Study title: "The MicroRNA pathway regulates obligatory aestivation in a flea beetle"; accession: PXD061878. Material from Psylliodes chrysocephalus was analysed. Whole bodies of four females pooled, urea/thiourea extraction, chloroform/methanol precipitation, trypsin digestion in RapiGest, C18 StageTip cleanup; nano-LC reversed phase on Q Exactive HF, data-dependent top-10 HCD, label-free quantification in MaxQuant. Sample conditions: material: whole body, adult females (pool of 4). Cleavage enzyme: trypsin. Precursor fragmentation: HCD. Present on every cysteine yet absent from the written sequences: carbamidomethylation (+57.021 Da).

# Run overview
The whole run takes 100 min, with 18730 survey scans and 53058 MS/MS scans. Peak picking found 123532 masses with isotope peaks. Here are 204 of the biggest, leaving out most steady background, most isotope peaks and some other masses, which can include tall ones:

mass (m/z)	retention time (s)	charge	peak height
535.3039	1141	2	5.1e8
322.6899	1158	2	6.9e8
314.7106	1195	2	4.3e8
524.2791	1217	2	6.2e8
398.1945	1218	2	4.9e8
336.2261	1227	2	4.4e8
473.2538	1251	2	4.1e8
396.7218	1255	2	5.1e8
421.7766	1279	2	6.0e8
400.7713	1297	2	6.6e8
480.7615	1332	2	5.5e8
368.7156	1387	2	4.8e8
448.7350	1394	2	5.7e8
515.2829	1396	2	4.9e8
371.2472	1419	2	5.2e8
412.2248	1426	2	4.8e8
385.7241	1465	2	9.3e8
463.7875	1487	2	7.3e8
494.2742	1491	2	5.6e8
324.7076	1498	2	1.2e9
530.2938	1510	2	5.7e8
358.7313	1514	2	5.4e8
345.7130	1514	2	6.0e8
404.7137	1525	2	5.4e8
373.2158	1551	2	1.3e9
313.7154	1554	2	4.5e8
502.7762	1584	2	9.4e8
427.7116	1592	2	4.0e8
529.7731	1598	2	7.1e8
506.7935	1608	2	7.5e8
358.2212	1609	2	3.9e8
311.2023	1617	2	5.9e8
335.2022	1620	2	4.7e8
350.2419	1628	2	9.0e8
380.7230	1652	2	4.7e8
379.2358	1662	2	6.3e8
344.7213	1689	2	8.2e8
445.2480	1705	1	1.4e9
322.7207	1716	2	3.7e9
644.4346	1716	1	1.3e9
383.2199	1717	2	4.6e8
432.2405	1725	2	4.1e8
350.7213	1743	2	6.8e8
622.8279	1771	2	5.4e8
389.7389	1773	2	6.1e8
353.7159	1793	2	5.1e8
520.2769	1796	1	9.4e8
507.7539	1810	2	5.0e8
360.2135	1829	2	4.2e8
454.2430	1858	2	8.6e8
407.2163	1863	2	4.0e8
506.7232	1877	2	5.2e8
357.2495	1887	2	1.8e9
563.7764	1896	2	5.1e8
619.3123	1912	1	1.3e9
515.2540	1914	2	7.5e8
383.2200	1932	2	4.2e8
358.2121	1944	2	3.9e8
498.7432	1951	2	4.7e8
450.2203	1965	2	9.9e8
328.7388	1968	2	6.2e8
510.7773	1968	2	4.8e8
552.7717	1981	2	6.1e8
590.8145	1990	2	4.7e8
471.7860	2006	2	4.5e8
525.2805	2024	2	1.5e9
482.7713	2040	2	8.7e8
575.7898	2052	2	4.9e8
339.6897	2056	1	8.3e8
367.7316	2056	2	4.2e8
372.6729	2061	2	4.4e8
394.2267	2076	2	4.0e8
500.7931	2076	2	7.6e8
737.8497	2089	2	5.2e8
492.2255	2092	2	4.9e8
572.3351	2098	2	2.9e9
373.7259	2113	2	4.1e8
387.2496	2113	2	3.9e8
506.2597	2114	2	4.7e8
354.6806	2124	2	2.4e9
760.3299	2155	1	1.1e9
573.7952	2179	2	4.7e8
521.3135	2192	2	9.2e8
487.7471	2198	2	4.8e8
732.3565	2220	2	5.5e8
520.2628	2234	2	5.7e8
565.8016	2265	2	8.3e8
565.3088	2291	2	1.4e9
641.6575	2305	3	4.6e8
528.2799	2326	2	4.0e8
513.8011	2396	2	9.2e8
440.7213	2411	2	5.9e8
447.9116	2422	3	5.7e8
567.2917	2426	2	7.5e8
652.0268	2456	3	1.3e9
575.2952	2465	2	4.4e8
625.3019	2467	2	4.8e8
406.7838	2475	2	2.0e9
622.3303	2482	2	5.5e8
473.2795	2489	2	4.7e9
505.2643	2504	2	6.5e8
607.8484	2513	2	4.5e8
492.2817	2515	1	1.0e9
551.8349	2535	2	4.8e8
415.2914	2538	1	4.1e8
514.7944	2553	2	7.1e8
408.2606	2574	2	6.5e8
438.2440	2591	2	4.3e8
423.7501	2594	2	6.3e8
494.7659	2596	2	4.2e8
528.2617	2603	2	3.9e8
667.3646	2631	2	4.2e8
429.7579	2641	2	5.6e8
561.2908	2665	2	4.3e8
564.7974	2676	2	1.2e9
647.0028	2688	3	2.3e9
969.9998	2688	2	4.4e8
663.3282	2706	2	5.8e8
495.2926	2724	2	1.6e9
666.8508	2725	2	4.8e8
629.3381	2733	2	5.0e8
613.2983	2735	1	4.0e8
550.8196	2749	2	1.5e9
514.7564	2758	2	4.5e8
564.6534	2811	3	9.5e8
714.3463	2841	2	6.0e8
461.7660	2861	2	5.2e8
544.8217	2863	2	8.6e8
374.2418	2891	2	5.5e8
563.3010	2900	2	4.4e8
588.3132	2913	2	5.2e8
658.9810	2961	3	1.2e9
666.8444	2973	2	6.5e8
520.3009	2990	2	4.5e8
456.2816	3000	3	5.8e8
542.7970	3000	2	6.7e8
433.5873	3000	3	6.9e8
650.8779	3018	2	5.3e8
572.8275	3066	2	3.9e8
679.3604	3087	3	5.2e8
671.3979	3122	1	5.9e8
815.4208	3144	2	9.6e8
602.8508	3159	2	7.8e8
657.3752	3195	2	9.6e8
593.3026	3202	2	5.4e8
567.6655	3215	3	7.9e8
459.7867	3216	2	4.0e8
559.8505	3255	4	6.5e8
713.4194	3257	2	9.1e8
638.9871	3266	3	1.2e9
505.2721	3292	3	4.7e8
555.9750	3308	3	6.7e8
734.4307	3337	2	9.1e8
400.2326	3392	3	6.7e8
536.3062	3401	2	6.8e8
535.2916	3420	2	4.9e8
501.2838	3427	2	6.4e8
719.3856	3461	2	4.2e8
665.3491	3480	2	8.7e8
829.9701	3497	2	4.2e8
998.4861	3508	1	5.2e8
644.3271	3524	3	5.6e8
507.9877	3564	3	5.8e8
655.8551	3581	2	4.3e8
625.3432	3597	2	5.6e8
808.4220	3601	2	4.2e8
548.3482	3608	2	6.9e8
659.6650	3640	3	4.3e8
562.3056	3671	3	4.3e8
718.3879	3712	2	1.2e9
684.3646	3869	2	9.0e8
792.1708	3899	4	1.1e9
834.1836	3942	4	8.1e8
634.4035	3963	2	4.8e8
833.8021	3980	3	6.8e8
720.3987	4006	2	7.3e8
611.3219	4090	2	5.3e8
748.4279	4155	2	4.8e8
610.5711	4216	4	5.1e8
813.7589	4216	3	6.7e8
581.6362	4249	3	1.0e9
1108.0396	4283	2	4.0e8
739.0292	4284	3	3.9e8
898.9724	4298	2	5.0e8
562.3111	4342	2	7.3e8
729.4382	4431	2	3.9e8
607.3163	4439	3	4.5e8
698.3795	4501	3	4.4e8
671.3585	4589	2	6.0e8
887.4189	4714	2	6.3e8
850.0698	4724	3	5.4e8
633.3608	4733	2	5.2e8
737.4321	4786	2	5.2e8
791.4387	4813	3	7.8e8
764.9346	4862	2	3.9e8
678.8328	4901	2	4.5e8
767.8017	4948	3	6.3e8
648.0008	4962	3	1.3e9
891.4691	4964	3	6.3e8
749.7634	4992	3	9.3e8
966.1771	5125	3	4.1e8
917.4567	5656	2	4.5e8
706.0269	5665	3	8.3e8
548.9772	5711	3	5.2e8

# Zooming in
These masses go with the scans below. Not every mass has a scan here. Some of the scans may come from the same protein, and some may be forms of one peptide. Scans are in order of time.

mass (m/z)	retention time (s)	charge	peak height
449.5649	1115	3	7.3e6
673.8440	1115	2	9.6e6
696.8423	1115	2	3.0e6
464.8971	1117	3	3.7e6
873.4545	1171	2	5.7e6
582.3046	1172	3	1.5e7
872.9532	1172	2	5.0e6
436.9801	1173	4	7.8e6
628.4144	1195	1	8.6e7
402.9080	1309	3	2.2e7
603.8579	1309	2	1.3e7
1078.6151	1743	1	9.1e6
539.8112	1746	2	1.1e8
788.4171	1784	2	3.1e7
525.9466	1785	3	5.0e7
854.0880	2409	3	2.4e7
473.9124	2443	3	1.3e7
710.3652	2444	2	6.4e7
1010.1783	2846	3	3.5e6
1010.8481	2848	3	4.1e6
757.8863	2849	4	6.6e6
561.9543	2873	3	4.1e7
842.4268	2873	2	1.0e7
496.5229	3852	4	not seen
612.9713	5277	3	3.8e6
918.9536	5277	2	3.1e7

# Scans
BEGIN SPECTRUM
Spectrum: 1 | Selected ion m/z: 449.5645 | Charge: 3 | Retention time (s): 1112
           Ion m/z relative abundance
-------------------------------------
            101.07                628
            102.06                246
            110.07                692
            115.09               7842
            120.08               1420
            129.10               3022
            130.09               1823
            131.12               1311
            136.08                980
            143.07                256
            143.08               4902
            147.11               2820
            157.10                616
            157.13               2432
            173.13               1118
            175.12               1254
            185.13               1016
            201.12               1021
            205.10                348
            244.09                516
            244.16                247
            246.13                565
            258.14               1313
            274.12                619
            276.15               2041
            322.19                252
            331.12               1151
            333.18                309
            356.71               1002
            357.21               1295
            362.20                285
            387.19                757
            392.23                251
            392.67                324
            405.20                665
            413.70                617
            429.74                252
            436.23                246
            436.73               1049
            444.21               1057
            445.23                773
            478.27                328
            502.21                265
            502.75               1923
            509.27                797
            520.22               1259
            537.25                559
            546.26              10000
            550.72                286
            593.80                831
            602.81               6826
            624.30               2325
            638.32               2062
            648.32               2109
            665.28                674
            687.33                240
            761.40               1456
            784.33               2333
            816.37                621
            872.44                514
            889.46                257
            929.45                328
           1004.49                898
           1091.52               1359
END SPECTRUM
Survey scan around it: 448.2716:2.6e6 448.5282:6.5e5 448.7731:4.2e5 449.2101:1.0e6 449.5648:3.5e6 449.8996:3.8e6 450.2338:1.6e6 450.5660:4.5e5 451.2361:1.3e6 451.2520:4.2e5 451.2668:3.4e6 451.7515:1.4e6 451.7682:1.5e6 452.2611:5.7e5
Putative peptide: AALSDQIKDEEK (99%)
Source protein: ATP synthase subunit b (PSYICH_LOCUS5346, A0A9P0CQM4)
Ions assigned:
| m/z | ion |
|---|---|
| 101.07 | imm. Q |
| 102.06 | imm. E |
| 115.09 | a2 |
| 129.10 | y1-H2O |
| 130.09 | y1-NH3 |
| 143.08 | b2 |
| 147.11 | y1 |
| 157.13 | int AL-CO |
| 173.13 | int LS-CO |
| 185.13 | int AL |
| 201.12 | int LS |
| 244.09 | int DQ |
| 258.14 | y2-H2O |
| 276.15 | y2 |
| 331.12 | int SDQ |
| 357.21 | int IKD |
| 387.19 | y3-H2O |
| 405.20 | y3 |
| 436.23 | y7-H2O²⁺ |
| 436.73 | y7-NH3²⁺ |
| 444.21 | int LSDQ |
| 445.23 | y7²⁺ |
| 502.21 | y4-H2O |
| 502.75 | y8²⁺ |
| 520.22 | y4 |
| 537.25 | y9-H2O²⁺ |
| 546.26 | y9²⁺ |
| 593.80 | y10-H2O²⁺ |
| 602.81 | y10²⁺ |
| 638.32 | y11²⁺ |
| 648.32 | y5 |
| 761.40 | y6 |
| 872.44 | y7-NH3 |
| 889.46 | y7 |
| 1004.49 | y8 |
| 1091.52 | y9 |

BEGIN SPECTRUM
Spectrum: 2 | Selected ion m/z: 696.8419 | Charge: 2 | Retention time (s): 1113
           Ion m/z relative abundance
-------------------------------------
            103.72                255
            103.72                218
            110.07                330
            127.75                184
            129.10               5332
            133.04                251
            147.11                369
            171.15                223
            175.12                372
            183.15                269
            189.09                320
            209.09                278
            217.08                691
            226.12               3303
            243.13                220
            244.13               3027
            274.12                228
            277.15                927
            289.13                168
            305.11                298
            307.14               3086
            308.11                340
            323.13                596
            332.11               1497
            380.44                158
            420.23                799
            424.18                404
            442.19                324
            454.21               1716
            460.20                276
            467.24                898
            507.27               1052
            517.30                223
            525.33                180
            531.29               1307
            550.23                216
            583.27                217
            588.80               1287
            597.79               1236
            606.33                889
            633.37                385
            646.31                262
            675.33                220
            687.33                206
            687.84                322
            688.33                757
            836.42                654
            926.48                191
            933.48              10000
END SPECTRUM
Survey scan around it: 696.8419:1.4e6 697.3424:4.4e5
Putative peptide: TDDKPTEVGFQR (99%)
Source protein: ATP synthase subunit b (PSYICH_LOCUS5346, A0A9P0CQM4)
Ions assigned:
| m/z | ion |
|---|---|
| 175.12 | y1 |
| 189.09 | a2 |
| 217.08 | b2 |
| 244.13 | int DK |
| 332.11 | b3 |
| 442.19 | b4-H2O |
| 460.20 | b4 |
| 467.24 | y8²⁺ |
| 507.27 | y4 |
| 531.29 | y9²⁺ |
| 588.80 | y10²⁺ |
| 606.33 | y5 |
| 646.31 | y11²⁺ |
| 687.84 | p-H2O²⁺ |
| 688.33 | p-NH3²⁺ |
| 836.42 | y7 |
| 933.48 | y8 |

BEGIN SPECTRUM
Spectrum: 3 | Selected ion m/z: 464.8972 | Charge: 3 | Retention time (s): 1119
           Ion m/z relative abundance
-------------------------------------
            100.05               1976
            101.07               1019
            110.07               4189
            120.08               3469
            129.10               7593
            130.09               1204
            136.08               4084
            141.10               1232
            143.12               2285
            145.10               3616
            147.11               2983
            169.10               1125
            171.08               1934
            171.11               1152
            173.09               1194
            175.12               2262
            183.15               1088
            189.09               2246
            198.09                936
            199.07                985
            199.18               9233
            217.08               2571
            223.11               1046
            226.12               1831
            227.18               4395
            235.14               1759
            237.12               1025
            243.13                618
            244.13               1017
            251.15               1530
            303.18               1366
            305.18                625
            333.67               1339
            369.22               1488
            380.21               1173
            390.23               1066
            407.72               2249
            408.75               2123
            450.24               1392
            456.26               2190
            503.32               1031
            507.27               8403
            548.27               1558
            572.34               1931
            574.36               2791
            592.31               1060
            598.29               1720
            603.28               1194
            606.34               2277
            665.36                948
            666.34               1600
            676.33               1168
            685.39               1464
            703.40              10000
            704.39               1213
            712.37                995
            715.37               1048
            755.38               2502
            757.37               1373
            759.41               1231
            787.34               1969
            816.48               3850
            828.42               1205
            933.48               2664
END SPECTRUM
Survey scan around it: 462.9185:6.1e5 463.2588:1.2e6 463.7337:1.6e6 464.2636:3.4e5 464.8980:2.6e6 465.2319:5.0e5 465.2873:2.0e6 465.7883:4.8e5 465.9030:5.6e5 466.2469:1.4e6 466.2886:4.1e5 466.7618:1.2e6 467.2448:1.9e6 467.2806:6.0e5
The same neutral mass as scan 2, at another charge and at about the same time. Recurring here: scan 2's b2, y1, y4, y5 and y8.
Putative peptide: TDDKPTEVGFQR (99%)
Source protein: ATP synthase subunit b (PSYICH_LOCUS5346, A0A9P0CQM4)
Ions assigned:
| m/z | ion |
|---|---|
| 101.07 | imm. Q |
| 120.08 | imm. F |
| 175.12 | y1 |
| 189.09 | a2 |
| 199.07 | b2-H2O |
| 217.08 | b2 |
| 303.18 | y2 |
| 450.24 | y3 |
| 507.27 | y4 |
| 606.34 | y5 |
| 787.34 | b7 |
| 933.48 | y8 |

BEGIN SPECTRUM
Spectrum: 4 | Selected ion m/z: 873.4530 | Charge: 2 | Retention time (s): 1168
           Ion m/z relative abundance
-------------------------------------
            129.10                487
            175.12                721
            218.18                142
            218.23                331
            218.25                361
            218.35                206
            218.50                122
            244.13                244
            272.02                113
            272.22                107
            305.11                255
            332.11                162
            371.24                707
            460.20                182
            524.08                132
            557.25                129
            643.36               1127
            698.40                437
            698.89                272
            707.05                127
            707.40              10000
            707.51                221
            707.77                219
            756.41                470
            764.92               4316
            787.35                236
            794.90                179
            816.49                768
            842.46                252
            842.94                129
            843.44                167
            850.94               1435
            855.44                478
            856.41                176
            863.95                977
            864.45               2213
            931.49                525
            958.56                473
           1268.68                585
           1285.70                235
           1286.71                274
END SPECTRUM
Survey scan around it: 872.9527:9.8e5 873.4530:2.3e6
Putative peptide: TDDKPTEVGFQRPVR as its M+1 isotope (99%)
Source protein: ATP synthase subunit b (PSYICH_LOCUS5346, A0A9P0CQM4)
Ions assigned:
| m/z | ion |
|---|---|
| 175.12 | y1 |
| 244.13 | int DK |
| 332.11 | b3 |
| 371.24 | y3 |
| 460.20 | b4 |
| 557.25 | b5 |
| 643.36 | y11²⁺ |
| 698.40 | y12-H2O²⁺ |
| 698.89 | y12-NH3²⁺ |
| 707.40 | y12²⁺ |
| 756.41 | y13-NH3²⁺ |
| 764.92 | y13²⁺ |
| 787.35 | b7 |
| 842.46 | y7-NH3 |
| 863.95 | p-H2O²⁺ |
| 864.45 | p-NH3²⁺ |
| 958.56 | y8 |
| 1268.68 | y11-NH3 |
| 1285.70 | y11 |

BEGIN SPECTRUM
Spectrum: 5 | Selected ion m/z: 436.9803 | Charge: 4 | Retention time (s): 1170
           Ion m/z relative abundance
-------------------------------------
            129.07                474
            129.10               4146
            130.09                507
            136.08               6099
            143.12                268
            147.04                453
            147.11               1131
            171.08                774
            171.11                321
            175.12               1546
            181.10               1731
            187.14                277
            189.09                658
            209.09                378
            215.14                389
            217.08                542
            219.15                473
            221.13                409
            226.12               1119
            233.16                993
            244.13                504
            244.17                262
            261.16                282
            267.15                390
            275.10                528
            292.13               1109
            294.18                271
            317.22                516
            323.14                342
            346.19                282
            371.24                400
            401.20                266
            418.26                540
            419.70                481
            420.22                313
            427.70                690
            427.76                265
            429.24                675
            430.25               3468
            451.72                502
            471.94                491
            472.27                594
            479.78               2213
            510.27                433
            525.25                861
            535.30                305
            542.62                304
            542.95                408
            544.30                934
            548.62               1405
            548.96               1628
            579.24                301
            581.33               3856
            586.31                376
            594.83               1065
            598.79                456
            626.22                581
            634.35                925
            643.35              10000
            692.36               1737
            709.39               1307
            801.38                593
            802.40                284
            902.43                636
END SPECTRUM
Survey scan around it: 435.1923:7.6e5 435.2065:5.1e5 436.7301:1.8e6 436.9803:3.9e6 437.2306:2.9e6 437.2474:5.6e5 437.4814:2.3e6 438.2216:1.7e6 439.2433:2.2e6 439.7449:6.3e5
Compared with scan 2, the neutral mass is about 352.22 Da heavier. The peaks in common include scan 2's b2 and y1. Moved by the same mass, divided by the ion's charge: scan 2's y8²⁺ to 643.35 (y11²⁺ here).
Putative peptide: TDDKPTEVGFQRPVR (99%)
Source protein: ATP synthase subunit b (PSYICH_LOCUS5346, A0A9P0CQM4)
Ions assigned:
| m/z | ion |
|---|---|
| 175.12 | y1 |
| 189.09 | a2 |
| 217.08 | b2 |
| 371.24 | y3 |
| 429.24 | y11³⁺ |
| 430.25 | y7²⁺ |
| 471.94 | y12³⁺ |
| 472.27 | y12³⁺ isotope |
| 479.78 | y8²⁺ |
| 510.27 | y13³⁺ |
| 535.30 | y9-H2O²⁺ |
| 544.30 | y9²⁺ |
| 548.62 | y14³⁺ |
| 548.96 | y14³⁺ isotope |
| 594.83 | y10²⁺ |
| 634.35 | y11-H2O²⁺ |
| 643.35 | y11²⁺ |

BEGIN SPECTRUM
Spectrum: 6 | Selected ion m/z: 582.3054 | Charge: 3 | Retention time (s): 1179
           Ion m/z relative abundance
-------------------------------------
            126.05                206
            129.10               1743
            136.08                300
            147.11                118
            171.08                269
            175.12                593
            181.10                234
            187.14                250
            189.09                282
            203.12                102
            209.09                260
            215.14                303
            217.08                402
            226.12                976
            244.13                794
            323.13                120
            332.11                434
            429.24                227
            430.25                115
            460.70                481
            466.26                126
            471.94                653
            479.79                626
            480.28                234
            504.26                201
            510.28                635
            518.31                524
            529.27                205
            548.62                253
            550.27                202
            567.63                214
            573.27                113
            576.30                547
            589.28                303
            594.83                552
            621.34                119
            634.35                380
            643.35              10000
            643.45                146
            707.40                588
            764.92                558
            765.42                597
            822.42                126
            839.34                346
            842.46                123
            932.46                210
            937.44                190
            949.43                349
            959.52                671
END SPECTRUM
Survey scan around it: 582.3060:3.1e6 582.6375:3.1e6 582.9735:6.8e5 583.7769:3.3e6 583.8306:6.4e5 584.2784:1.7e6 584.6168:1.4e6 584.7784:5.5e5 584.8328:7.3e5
The same neutral mass as scan 5, at another charge and at about the same time. The peaks in common include that scan's y1, y7²⁺, y8²⁺, y10²⁺, y11²⁺, y12³⁺, y13³⁺ and y14³⁺.
Putative peptide: TDDKPTEVGFQRPVR (99%)
Source protein: ATP synthase subunit b (PSYICH_LOCUS5346, A0A9P0CQM4)
Ions assigned:
| m/z | ion |
|---|---|
| 175.12 | y1 |
| 189.09 | a2 |
| 217.08 | b2 |
| 244.13 | int DK |
| 332.11 | b3 |
| 430.25 | y7²⁺ |
| 471.94 | y12³⁺ |
| 479.79 | y8²⁺ |
| 510.28 | y13³⁺ |
| 548.62 | y14³⁺ |
| 576.30 | p-H2O³⁺ |
| 594.83 | y10²⁺ |
| 634.35 | y11-H2O²⁺ |
| 643.35 | y11²⁺ |
| 707.40 | y12²⁺ |
| 764.92 | y13²⁺ |
| 765.42 | y13²⁺ isotope |
| 822.42 | y14²⁺ |
| 842.46 | y7-NH3 |

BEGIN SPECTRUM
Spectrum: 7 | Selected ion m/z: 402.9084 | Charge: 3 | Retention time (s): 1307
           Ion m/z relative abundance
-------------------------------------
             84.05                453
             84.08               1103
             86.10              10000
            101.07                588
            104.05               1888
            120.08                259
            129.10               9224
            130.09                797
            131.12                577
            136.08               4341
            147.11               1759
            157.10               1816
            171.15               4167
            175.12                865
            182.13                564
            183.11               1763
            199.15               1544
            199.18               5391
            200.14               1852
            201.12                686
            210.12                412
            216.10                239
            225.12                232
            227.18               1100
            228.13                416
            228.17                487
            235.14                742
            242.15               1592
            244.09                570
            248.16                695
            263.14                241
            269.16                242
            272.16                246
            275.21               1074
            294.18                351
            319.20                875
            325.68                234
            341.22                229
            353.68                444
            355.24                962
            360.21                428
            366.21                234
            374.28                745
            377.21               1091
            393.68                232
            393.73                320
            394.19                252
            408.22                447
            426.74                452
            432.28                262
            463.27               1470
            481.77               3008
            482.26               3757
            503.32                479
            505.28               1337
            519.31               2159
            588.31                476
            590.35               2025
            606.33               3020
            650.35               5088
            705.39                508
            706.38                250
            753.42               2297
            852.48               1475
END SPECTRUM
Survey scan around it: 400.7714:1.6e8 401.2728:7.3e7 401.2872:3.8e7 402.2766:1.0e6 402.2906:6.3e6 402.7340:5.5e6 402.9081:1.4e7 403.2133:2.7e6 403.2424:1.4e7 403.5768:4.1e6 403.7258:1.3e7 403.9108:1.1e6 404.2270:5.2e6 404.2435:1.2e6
Putative peptide: IIQVYSEVKK (99%)
Source protein: ATP synthase subunit b (PSYICH_LOCUS5346, A0A9P0CQM4)
Ions assigned:
| m/z | ion |
|---|---|
| 84.05 | imm. E-H2O |
| 84.08 | imm. K-NH3 |
| 86.10 | imm. L/I |
| 101.07 | imm. Q |
| 129.10 | y1-H2O |
| 130.09 | y1-NH3 |
| 136.08 | imm. Y |
| 147.11 | y1 |
| 199.18 | a2 |
| 200.14 | int QV-CO |
| 227.18 | b2 |
| 228.13 | int QV |
| 235.14 | int VY-CO |
| 242.15 | int IQ |
| 263.14 | int VY |
| 275.21 | y2 |
| 341.22 | int IQV |
| 355.24 | b3 |
| 374.28 | y3 |
| 377.21 | y6²⁺ |
| 426.74 | y7²⁺ |
| 481.77 | y8-H2O²⁺ |
| 482.26 | y8-NH3²⁺ |
| 503.32 | y4 |
| 590.35 | y5 |
| 753.42 | y6 |
| 852.48 | y7 |

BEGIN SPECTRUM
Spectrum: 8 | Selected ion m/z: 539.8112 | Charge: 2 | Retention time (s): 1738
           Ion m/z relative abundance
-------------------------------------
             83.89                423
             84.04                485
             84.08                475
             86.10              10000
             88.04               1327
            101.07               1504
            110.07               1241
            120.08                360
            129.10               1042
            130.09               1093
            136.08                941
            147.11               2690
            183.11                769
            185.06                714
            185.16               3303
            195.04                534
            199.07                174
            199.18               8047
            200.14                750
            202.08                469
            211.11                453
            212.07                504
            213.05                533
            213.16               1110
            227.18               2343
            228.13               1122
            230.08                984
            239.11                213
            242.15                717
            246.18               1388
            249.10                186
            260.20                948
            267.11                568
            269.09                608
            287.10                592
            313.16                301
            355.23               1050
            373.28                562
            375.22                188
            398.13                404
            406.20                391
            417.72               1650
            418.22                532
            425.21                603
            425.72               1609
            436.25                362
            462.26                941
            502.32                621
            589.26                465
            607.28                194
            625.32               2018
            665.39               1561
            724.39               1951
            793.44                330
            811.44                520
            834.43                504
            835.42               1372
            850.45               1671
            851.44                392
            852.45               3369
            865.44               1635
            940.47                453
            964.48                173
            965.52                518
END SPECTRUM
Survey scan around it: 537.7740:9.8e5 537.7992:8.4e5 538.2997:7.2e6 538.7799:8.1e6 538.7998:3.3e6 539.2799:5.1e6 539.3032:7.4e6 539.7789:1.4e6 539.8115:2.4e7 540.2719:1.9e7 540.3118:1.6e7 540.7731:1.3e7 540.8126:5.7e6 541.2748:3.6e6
Relative to scan 7, this peptide measures about 128.10 Da lighter. Recurring here: scan 7's b2, b3 and y1. Moved by the same mass: scan 7's y3 to 246.18 (y2 here), y4 to 375.22 (y3 here), y5 to 462.26 (y4 here), y6 to 625.32 (y5 here), y7 to 724.39 (y6 here).
Putative peptide: IIQVYSEVK (99%)
Source protein: ATP synthase subunit b (PSYICH_LOCUS5346, A0A9P0CQM4)
Ions assigned:
| m/z | ion |
|---|---|
| 84.04 | imm. E-H2O |
| 84.08 | imm. K-NH3 |
| 86.10 | imm. L/I |
| 101.07 | imm. Q |
| 129.10 | y1-H2O |
| 130.09 | y1-NH3 |
| 136.08 | imm. Y |
| 147.11 | y1 |
| 199.18 | a2 |
| 200.14 | int QV-CO |
| 227.18 | b2 |
| 228.13 | int QV |
| 242.15 | int IQ |
| 246.18 | y2 |
| 355.23 | b3 |
| 375.22 | y3 |
| 417.72 | y7-H2O²⁺ |
| 418.22 | y7-NH3²⁺ |
| 462.26 | y4 |
| 625.32 | y5 |
| 724.39 | y6 |
| 834.43 | y7-H2O |
| 835.42 | y7-NH3 |
| 852.45 | y7 |
Likely interfering peptide: DNGQYEIIK [z=2] - b2 230.08, y2 260.20, b3 287.10, y3 373.28, y4 502.32, y5 665.39, y6 793.44

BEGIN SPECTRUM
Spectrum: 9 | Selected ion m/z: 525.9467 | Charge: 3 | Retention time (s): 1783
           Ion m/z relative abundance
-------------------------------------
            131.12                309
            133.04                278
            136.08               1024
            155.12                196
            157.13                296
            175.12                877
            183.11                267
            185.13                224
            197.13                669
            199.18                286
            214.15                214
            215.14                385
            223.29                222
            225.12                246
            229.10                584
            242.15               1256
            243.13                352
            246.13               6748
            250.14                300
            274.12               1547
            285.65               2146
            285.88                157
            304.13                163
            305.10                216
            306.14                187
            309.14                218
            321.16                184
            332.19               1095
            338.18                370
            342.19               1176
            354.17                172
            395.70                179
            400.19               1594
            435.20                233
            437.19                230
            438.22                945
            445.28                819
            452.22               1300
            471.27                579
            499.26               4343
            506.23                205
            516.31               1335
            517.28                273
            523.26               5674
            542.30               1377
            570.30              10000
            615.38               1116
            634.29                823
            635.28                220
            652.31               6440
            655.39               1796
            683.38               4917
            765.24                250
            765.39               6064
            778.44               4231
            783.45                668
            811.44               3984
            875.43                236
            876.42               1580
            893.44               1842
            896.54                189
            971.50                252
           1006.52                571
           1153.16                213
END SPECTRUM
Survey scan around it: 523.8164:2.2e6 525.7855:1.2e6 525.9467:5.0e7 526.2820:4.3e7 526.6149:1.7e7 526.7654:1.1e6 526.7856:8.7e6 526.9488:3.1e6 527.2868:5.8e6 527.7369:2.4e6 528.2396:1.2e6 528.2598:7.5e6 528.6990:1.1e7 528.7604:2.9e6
Putative peptide: RENVALQLEANYR (99%)
Source protein: ATP synthase subunit b (PSYICH_LOCUS5346, A0A9P0CQM4)
Ions assigned:
| m/z | ion |
|---|---|
| 136.08 | imm. Y |
| 157.13 | int AL-CO |
| 175.12 | y1 |
| 185.13 | int AL |
| 214.15 | int LQ-CO |
| 215.14 | int LE-CO |
| 225.12 | int LE-H2O |
| 242.15 | int LQ |
| 243.13 | int LE |
| 250.14 | b4²⁺ |
| 285.65 | b5²⁺ |
| 321.16 | y2-NH3 |
| 338.18 | y2 |
| 342.19 | b6²⁺ |
| 400.19 | b3 |
| 435.20 | y3-NH3 |
| 438.22 | y7-H2O²⁺ |
| 452.22 | y3 |
| 471.27 | a4 |
| 499.26 | b4 |
| 506.23 | y4-NH3 |
| 523.26 | y4 |
| 542.30 | a5 |
| 570.30 | b5 |
| 634.29 | y5-H2O |
| 635.28 | y5-NH3 |
| 652.31 | y5 |
| 655.39 | a6 |
| 683.38 | b6 |
| 765.39 | y6 |
| 783.45 | a7 |
| 811.44 | b7 |
| 876.42 | y7-NH3 |

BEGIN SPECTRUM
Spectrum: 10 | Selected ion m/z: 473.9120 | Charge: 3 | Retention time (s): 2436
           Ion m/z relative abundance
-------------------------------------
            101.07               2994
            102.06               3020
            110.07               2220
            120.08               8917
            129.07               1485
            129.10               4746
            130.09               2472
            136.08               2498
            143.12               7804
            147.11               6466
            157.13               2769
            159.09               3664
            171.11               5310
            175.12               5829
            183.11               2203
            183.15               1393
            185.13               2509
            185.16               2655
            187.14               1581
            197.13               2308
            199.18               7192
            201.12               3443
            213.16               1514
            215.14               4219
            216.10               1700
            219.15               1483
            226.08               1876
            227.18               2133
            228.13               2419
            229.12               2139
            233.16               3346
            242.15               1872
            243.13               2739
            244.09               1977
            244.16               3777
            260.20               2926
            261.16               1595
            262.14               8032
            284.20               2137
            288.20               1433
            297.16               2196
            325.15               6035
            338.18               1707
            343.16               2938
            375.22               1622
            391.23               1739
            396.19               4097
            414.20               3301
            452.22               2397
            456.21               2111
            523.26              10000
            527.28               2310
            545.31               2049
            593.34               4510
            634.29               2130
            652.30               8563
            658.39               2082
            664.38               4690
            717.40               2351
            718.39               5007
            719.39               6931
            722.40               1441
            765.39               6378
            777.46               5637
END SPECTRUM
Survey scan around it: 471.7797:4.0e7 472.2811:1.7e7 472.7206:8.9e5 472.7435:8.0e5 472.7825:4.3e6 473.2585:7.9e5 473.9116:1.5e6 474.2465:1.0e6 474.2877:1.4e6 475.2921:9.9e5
Relative to scan 9, this peptide measures about 156.10 Da lighter. Recurring here: that scan's y1, y2, y3, y4, y5 and y6. Shifted by that mass: that scan's b3 to 244.09 (b2 here), b4 to 343.16 (b3 here), b5 to 414.20 (b4 here), b6 to 527.28 (b5 here).
Putative peptide: ENVALQLEANYR (99%)
Source protein: ATP synthase subunit b (PSYICH_LOCUS5346, A0A9P0CQM4)
Ions assigned:
| m/z | ion |
|---|---|
| 101.07 | imm. Q |
| 102.06 | a1 |
| 136.08 | imm. Y |
| 175.12 | y1 |
| 216.10 | a2 |
| 226.08 | b2-H2O |
| 244.09 | b2 |
| 284.20 | int VAL |
| 325.15 | b3-H2O |
| 338.18 | y2 |
| 343.16 | b3 |
| 396.19 | b4-H2O |
| 414.20 | b4 |
| 452.22 | y3 |
| 523.26 | y4 |
| 527.28 | b5 |
| 634.29 | y5-H2O |
| 652.30 | y5 |
| 765.39 | y6 |

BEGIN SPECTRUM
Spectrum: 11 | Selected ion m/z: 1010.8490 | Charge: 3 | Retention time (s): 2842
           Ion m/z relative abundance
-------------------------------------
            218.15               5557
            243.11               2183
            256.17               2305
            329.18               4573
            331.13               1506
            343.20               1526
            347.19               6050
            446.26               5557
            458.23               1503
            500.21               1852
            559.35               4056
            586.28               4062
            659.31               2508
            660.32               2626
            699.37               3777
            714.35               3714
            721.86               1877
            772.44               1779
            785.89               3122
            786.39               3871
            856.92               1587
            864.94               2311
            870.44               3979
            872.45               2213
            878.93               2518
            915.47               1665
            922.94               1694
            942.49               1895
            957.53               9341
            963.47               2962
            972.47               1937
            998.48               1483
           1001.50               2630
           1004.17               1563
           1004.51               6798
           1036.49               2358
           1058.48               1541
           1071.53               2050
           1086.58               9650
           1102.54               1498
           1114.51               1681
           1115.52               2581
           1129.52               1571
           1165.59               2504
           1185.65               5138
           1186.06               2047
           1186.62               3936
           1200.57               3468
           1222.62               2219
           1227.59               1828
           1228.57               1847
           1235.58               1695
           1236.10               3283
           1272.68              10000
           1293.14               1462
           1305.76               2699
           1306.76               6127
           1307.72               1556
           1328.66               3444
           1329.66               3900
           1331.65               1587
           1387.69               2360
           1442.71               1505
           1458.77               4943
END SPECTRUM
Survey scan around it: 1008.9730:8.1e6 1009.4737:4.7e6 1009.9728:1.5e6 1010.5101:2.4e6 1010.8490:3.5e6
Putative peptide: AALSDQIKDEEKNQWSVEGQNVLVEAK as its M+2 isotope (98%)
Source protein: ATP synthase subunit b (PSYICH_LOCUS5346, A0A9P0CQM4)
Ions assigned:
| m/z | ion |
|---|---|
| 218.15 | y2 |
| 243.11 | int NQ |
| 256.17 | b3 |
| 329.18 | y3-H2O |
| 331.13 | int SDQ |
| 343.20 | b4 |
| 347.19 | y3 |
| 446.26 | y4 |
| 458.23 | b5 |
| 559.35 | y5 |
| 586.28 | b6 |
| 699.37 | b7 |
| 721.86 | b13²⁺ |
| 785.89 | b14²⁺ |
| 786.39 | b14²⁺ isotope |
| 878.93 | b15²⁺ |
| 942.49 | b9 |
| 957.53 | y9 |
| 963.47 | b17-NH3²⁺ |
| 1004.17 | p-H2O³⁺ |
| 1004.51 | p-NH3³⁺ |
| 1036.49 | b18²⁺ |
| 1071.53 | b10 |
| 1086.58 | y10 |
| 1165.59 | y20²⁺ |
| 1185.65 | y11 |
| 1186.06 | b21²⁺ |
| 1200.57 | b11 |
| 1235.58 | b22²⁺ |
| 1272.68 | y12 |
| 1328.66 | b12 |
| 1329.66 | b12 isotope |
| 1442.71 | b13 |
| 1458.77 | y13 |

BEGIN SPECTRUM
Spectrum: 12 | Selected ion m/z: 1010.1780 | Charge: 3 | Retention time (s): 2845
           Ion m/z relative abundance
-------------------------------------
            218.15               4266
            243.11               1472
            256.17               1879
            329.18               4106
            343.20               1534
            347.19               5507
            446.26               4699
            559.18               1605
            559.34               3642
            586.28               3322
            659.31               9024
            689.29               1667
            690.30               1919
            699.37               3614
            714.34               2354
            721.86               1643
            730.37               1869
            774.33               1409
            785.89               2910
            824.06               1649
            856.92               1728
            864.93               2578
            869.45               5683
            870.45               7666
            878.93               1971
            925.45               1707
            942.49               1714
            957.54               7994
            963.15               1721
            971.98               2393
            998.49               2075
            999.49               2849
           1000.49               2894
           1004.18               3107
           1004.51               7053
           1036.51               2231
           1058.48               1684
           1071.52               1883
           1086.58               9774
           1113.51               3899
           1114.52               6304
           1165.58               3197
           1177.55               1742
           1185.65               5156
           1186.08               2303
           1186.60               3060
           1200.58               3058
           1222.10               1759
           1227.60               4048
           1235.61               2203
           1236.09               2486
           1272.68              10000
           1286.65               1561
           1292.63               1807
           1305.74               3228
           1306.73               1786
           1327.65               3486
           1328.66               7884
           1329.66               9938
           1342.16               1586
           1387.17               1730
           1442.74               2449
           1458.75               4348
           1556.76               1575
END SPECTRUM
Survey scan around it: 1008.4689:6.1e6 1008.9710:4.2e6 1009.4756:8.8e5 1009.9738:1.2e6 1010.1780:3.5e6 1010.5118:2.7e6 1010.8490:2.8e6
Putative peptide: AALSDQIKDEEKNQWSVEGQNVLVEAK (99%)
Source protein: ATP synthase subunit b (PSYICH_LOCUS5346, A0A9P0CQM4)
Ions assigned:
| m/z | ion |
|---|---|
| 218.15 | y2 |
| 243.11 | int NQ |
| 256.17 | b3 |
| 329.18 | y3-H2O |
| 343.20 | b4 |
| 347.19 | y3 |
| 446.26 | y4 |
| 559.34 | y5 |
| 586.28 | b6 |
| 699.37 | b7 |
| 721.86 | b13²⁺ |
| 785.89 | b14²⁺ |
| 878.93 | b15²⁺ |
| 925.45 | b9-NH3 |
| 942.49 | b9 |
| 957.54 | y9 |
| 971.98 | b17²⁺ |
| 1004.18 | p-H2O³⁺ |
| 1004.51 | p-NH3³⁺ |
| 1036.51 | b18²⁺ |
| 1071.52 | b10 |
| 1086.58 | y10 |
| 1165.58 | y20²⁺ |
| 1177.55 | b21-NH3²⁺ |
| 1185.65 | y11 |
| 1186.08 | b21²⁺ |
| 1200.58 | b11 |
| 1235.61 | b22²⁺ |
| 1272.68 | y12 |
| 1328.66 | b12 |
| 1329.66 | b12 isotope |
| 1387.17 | y24²⁺ |
| 1458.75 | y13 |

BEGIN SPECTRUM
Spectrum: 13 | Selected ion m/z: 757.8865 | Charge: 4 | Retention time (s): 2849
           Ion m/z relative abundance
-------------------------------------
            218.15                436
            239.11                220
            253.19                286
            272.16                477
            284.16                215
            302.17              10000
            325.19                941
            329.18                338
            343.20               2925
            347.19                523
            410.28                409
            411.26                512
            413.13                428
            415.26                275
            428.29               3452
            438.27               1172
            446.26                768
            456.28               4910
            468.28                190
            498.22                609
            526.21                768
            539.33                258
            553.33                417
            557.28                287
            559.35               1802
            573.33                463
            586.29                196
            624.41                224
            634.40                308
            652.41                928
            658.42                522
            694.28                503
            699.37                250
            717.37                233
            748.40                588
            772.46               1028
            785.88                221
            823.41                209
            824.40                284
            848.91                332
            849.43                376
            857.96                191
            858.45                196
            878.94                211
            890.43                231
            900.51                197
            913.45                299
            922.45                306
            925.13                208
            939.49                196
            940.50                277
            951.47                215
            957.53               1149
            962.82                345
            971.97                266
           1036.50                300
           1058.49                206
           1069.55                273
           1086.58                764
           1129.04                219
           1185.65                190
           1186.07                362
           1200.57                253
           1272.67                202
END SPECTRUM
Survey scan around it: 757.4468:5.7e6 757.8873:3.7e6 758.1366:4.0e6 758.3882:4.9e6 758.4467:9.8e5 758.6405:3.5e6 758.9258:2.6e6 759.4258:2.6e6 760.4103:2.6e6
The same neutral mass as scan 12, at another charge and at about the same time. The peaks in common include that scan's y2, y3, y4, y5, y9, y10, y11 and y12.
Putative peptide: AALSDQIKDEEKNQWSVEGQNVLVEAK (99%)
Source protein: ATP synthase subunit b (PSYICH_LOCUS5346, A0A9P0CQM4)
Ions assigned:
| m/z | ion |
|---|---|
| 218.15 | y2 |
| 272.16 | int ALS |
| 325.19 | b4-H2O |
| 329.18 | y3-H2O |
| 343.20 | b4 |
| 347.19 | y3 |
| 446.26 | y4 |
| 559.35 | y5 |
| 586.29 | b6 |
| 658.42 | y6 |
| 699.37 | b7 |
| 772.46 | y7 |
| 785.88 | b14²⁺ |
| 878.94 | b15²⁺ |
| 900.51 | y8 |
| 913.45 | b16-H2O²⁺ |
| 922.45 | b16²⁺ |
| 925.13 | y24³⁺ |
| 940.50 | y9-NH3 |
| 957.53 | y9 |
| 962.82 | y25³⁺ |
| 971.97 | b17²⁺ |
| 1036.50 | b18²⁺ |
| 1069.55 | y10-NH3 |
| 1086.58 | y10 |
| 1129.04 | b20²⁺ |
| 1185.65 | y11 |
| 1186.07 | b21²⁺ |
| 1200.57 | b11 |
| 1272.67 | y12 |

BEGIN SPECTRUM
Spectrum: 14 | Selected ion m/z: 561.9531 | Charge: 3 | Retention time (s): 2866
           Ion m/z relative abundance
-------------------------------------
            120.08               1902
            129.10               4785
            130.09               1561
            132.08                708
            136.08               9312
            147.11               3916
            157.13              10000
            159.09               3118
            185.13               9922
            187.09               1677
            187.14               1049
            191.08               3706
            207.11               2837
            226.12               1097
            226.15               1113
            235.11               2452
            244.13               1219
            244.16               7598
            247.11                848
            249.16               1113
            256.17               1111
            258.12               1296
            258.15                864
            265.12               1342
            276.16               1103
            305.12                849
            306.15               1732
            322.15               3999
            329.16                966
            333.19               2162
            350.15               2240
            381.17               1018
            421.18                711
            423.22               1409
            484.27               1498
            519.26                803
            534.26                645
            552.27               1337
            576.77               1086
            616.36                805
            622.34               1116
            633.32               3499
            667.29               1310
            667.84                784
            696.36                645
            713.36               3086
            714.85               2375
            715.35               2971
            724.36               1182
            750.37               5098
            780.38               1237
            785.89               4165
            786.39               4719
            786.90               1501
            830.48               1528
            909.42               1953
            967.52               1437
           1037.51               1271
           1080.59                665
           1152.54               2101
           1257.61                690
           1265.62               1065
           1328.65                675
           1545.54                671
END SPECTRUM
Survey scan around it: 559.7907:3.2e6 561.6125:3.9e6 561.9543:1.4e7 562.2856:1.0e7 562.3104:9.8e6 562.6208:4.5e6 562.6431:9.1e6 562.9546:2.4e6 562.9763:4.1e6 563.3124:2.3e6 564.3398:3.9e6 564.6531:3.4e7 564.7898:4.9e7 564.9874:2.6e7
Putative peptide: LAAYLDKEIDEFEK (99%)
Source protein: ATP synthase subunit b (PSYICH_LOCUS5346, A0A9P0CQM4)
Ions assigned:
| m/z | ion |
|---|---|
| 120.08 | imm. F |
| 129.10 | y1-H2O |
| 130.09 | y1-NH3 |
| 136.08 | imm. Y |
| 147.11 | y1 |
| 157.13 | a2 |
| 185.13 | b2 |
| 207.11 | int AY-CO |
| 235.11 | int AY |
| 244.13 | int DK |
| 256.17 | b3 |
| 258.15 | y2-H2O |
| 276.16 | y2 |
| 306.15 | int AAY |
| 423.22 | y3 |
| 519.26 | y8²⁺ |
| 534.26 | y4-H2O |
| 552.27 | y4 |
| 576.77 | y9²⁺ |
| 633.32 | y10²⁺ |
| 667.29 | y5 |
| 714.85 | y11²⁺ |
| 715.35 | y11²⁺ isotope |
| 750.37 | y12²⁺ |
| 780.38 | y6 |
| 785.89 | y13²⁺ |
| 786.39 | y13²⁺ isotope |
| 909.42 | y7 |
| 1037.51 | y8 |
| 1152.54 | y9 |
| 1265.62 | y10 |

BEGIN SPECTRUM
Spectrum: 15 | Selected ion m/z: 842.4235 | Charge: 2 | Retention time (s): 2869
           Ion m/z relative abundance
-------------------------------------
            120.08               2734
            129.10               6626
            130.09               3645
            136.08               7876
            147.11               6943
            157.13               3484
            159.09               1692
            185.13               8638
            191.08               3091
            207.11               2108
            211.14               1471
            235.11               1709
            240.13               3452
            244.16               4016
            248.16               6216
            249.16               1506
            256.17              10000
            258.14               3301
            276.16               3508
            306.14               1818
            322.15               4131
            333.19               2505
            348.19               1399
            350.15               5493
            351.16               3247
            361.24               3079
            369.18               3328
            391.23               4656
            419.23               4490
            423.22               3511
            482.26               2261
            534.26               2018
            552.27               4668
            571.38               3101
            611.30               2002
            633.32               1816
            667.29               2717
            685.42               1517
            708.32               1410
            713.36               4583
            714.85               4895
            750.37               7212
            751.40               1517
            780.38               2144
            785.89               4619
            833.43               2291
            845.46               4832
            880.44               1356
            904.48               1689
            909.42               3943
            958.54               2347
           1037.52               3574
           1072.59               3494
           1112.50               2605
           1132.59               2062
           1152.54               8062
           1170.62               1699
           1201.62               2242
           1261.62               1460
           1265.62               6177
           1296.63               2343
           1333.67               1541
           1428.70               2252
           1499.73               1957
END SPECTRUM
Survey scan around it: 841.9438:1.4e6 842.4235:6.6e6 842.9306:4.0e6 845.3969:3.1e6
The same neutral mass as scan 14, in a different charge state and at about the same time. Recurring here: that scan's y7, y8, y9, y10, y10²⁺, y11²⁺, y12²⁺ and y13²⁺.
Putative peptide: LAAYLDKEIDEFEK (90%)
Source protein: ATP synthase subunit b (PSYICH_LOCUS5346, A0A9P0CQM4)
Ions assigned:
| m/z | ion |
|---|---|
| 120.08 | imm. F |
| 129.10 | y1-H2O |
| 130.09 | y1-NH3 |
| 136.08 | imm. Y |
| 147.11 | y1 |
| 157.13 | a2 |
| 185.13 | b2 |
| 207.11 | int AY-CO |
| 235.11 | int AY |
| 256.17 | b3 |
| 258.14 | y2-H2O |
| 276.16 | y2 |
| 306.14 | int AAY |
| 348.19 | int AYL |
| 391.23 | a4 |
| 419.23 | b4 |
| 423.22 | y3 |
| 534.26 | y4-H2O |
| 552.27 | y4 |
| 633.32 | y10²⁺ |
| 667.29 | y5 |
| 714.85 | y11²⁺ |
| 750.37 | y12²⁺ |
| 780.38 | y6 |
| 785.89 | y13²⁺ |
| 833.43 | p-H2O²⁺ |
| 904.48 | b8 |
| 909.42 | y7 |
| 1037.52 | y8 |
| 1132.59 | b10 |
| 1152.54 | y9 |
| 1261.62 | b11 |
| 1265.62 | y10 |
| 1428.70 | y11 |
| 1499.73 | y12 |

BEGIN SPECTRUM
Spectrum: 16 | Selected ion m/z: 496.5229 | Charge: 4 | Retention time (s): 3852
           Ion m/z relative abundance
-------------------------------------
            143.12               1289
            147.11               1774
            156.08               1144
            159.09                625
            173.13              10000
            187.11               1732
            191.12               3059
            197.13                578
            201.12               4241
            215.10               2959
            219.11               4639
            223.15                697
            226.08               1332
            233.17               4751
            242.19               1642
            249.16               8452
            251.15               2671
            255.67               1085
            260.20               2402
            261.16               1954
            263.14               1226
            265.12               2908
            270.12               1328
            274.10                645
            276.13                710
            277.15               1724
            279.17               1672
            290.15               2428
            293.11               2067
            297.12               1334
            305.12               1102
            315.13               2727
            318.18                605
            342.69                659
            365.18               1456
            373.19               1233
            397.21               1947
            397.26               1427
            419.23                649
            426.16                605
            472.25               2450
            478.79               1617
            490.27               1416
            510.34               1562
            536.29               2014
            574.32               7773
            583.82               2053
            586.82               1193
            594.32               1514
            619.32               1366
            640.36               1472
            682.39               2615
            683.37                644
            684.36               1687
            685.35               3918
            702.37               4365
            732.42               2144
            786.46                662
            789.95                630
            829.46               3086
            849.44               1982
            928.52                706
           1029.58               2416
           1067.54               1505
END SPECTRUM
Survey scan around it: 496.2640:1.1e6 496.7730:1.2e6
Putative peptide: LYENAILHTVFGDIHIK (99%)
Source protein: peptidylprolyl isomerase (PSYICH_LOCUS9975, A0A9P0CVG8)
Ions assigned:
| m/z | ion |
|---|---|
| 147.11 | y1 |
| 242.19 | y2-H2O |
| 249.16 | a2 |
| 255.67 | y4²⁺ |
| 260.20 | y2 |
| 277.15 | b2 |
| 297.12 | int ENA-H2O |
| 315.13 | int ENA |
| 397.26 | y3 |
| 510.34 | y4 |
| 583.82 | y10²⁺ |
| 640.36 | y11²⁺ |
| 682.39 | y6 |
| 732.42 | y13²⁺ |
| 829.46 | y7 |
| 928.52 | y8 |
| 1029.58 | y9 |

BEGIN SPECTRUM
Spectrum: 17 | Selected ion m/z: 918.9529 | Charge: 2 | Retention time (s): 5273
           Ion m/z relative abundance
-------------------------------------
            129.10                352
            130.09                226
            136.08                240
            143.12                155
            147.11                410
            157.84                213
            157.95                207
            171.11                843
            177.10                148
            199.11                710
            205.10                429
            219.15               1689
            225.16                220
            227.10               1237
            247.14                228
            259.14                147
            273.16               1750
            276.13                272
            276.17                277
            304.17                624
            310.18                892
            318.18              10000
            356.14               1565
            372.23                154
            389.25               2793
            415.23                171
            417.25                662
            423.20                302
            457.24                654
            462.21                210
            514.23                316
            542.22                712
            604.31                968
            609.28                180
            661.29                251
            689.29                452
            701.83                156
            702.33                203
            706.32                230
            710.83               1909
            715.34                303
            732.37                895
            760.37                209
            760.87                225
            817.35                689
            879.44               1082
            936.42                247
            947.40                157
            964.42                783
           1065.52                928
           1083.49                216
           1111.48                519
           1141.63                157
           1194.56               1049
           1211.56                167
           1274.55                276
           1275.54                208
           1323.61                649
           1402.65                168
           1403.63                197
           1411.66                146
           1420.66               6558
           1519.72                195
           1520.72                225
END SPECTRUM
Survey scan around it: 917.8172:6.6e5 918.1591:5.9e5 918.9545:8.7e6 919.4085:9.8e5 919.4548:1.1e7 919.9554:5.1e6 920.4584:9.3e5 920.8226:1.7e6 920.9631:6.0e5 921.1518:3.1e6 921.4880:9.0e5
Putative peptide: LGFVPEEWFQFFYK (99%)
Source protein: ATP synthase subunit b (PSYICH_LOCUS5346, A0A9P0CQM4)
Ions assigned:
| m/z | ion |
|---|---|
| 129.10 | y1-H2O |
| 130.09 | y1-NH3 |
| 136.08 | imm. Y |
| 143.12 | a2 |
| 147.11 | y1 |
| 171.11 | b2 |
| 177.10 | int GF-CO |
| 199.11 | int PE-CO |
| 205.10 | int GF |
| 219.15 | int FV-CO |
| 227.10 | int PE |
| 247.14 | int FV |
| 276.13 | int FQ |
| 304.17 | int GFV |
| 310.18 | y2 |
| 318.18 | b3 |
| 356.14 | int PEE |
| 389.25 | a4 |
| 417.25 | b4 |
| 423.20 | int FQF |
| 457.24 | y3 |
| 462.21 | int WFQ |
| 542.22 | int PEEW |
| 604.31 | y4 |
| 609.28 | int WFQF |
| 689.29 | int PEEWF |
| 701.83 | y10-H2O²⁺ |
| 702.33 | y10-H2O²⁺ isotope |
| 710.83 | y10²⁺ |
| 715.34 | y5-NH3 |
| 732.37 | y5 |
| 760.37 | y11²⁺ |
| 760.87 | y11²⁺ isotope |
| 817.35 | int PEEWFQ |
| 879.44 | y6 |
| 1065.52 | y7 |
| 1194.56 | y8 |
| 1323.61 | y9 |
| 1402.65 | y10-H2O |
| 1403.63 | y10-NH3 |
| 1420.66 | y10 |
| 1519.72 | y11 |
| 1520.72 | y11 isotope |

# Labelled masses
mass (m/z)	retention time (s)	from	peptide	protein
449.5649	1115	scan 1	AALSDQIKDEEK	ATP synthase subunit b (A0A9P0CQM4)
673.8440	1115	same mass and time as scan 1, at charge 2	AALSDQIKDEEK	ATP synthase subunit b (A0A9P0CQM4)
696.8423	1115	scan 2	TDDKPTEVGFQR	ATP synthase subunit b (A0A9P0CQM4)
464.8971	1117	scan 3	TDDKPTEVGFQR	ATP synthase subunit b (A0A9P0CQM4)
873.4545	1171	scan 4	TDDKPTEVGFQRPVR as its M+1 isotope	ATP synthase subunit b (A0A9P0CQM4)
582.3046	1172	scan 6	TDDKPTEVGFQRPVR	ATP synthase subunit b (A0A9P0CQM4)
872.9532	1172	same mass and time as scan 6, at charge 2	TDDKPTEVGFQRPVR	ATP synthase subunit b (A0A9P0CQM4)
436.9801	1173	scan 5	TDDKPTEVGFQRPVR	ATP synthase subunit b (A0A9P0CQM4)
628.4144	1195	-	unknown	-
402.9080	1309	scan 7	IIQVYSEVKK	ATP synthase subunit b (A0A9P0CQM4)
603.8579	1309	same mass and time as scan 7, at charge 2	IIQVYSEVKK	ATP synthase subunit b (A0A9P0CQM4)
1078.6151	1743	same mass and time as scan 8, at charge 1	IIQVYSEVK	ATP synthase subunit b (A0A9P0CQM4)
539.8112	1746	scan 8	IIQVYSEVK	ATP synthase subunit b (A0A9P0CQM4)
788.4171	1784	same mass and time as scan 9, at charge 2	RENVALQLEANYR	ATP synthase subunit b (A0A9P0CQM4)
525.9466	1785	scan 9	RENVALQLEANYR	ATP synthase subunit b (A0A9P0CQM4)
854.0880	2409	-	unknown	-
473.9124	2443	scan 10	ENVALQLEANYR	ATP synthase subunit b (A0A9P0CQM4)
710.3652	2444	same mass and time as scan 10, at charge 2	ENVALQLEANYR	ATP synthase subunit b (A0A9P0CQM4)
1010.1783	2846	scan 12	AALSDQIKDEEKNQWSVEGQNVLVEAK	ATP synthase subunit b (A0A9P0CQM4)
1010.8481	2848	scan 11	AALSDQIKDEEKNQWSVEGQNVLVEAK as its M+2 isotope	ATP synthase subunit b (A0A9P0CQM4)
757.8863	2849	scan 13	AALSDQIKDEEKNQWSVEGQNVLVEAK	ATP synthase subunit b (A0A9P0CQM4)
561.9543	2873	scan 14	LAAYLDKEIDEFEK	ATP synthase subunit b (A0A9P0CQM4)
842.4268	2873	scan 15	LAAYLDKEIDEFEK	ATP synthase subunit b (A0A9P0CQM4)
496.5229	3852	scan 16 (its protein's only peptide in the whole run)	LYENAILHTVFGDIHIK	peptidylprolyl isomerase (A0A9P0CVG8) (rests on one peptide)
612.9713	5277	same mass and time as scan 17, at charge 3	LGFVPEEWFQFFYK	ATP synthase subunit b (A0A9P0CQM4)
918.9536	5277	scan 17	LGFVPEEWFQFFYK	ATP synthase subunit b (A0A9P0CQM4)

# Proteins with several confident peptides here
- Scans 1, 2, 3, 4, 5, 6, 7, 8, 9, 10, 11, 12, 13, 14, 15 and 17: 10 peptides of ATP synthase subunit b (PSYICH_LOCUS5346, A0A9P0CQM4). These scans cover residues 36-50, 58-71, 122-135, 146-185 and 188-197 of its 251 residues.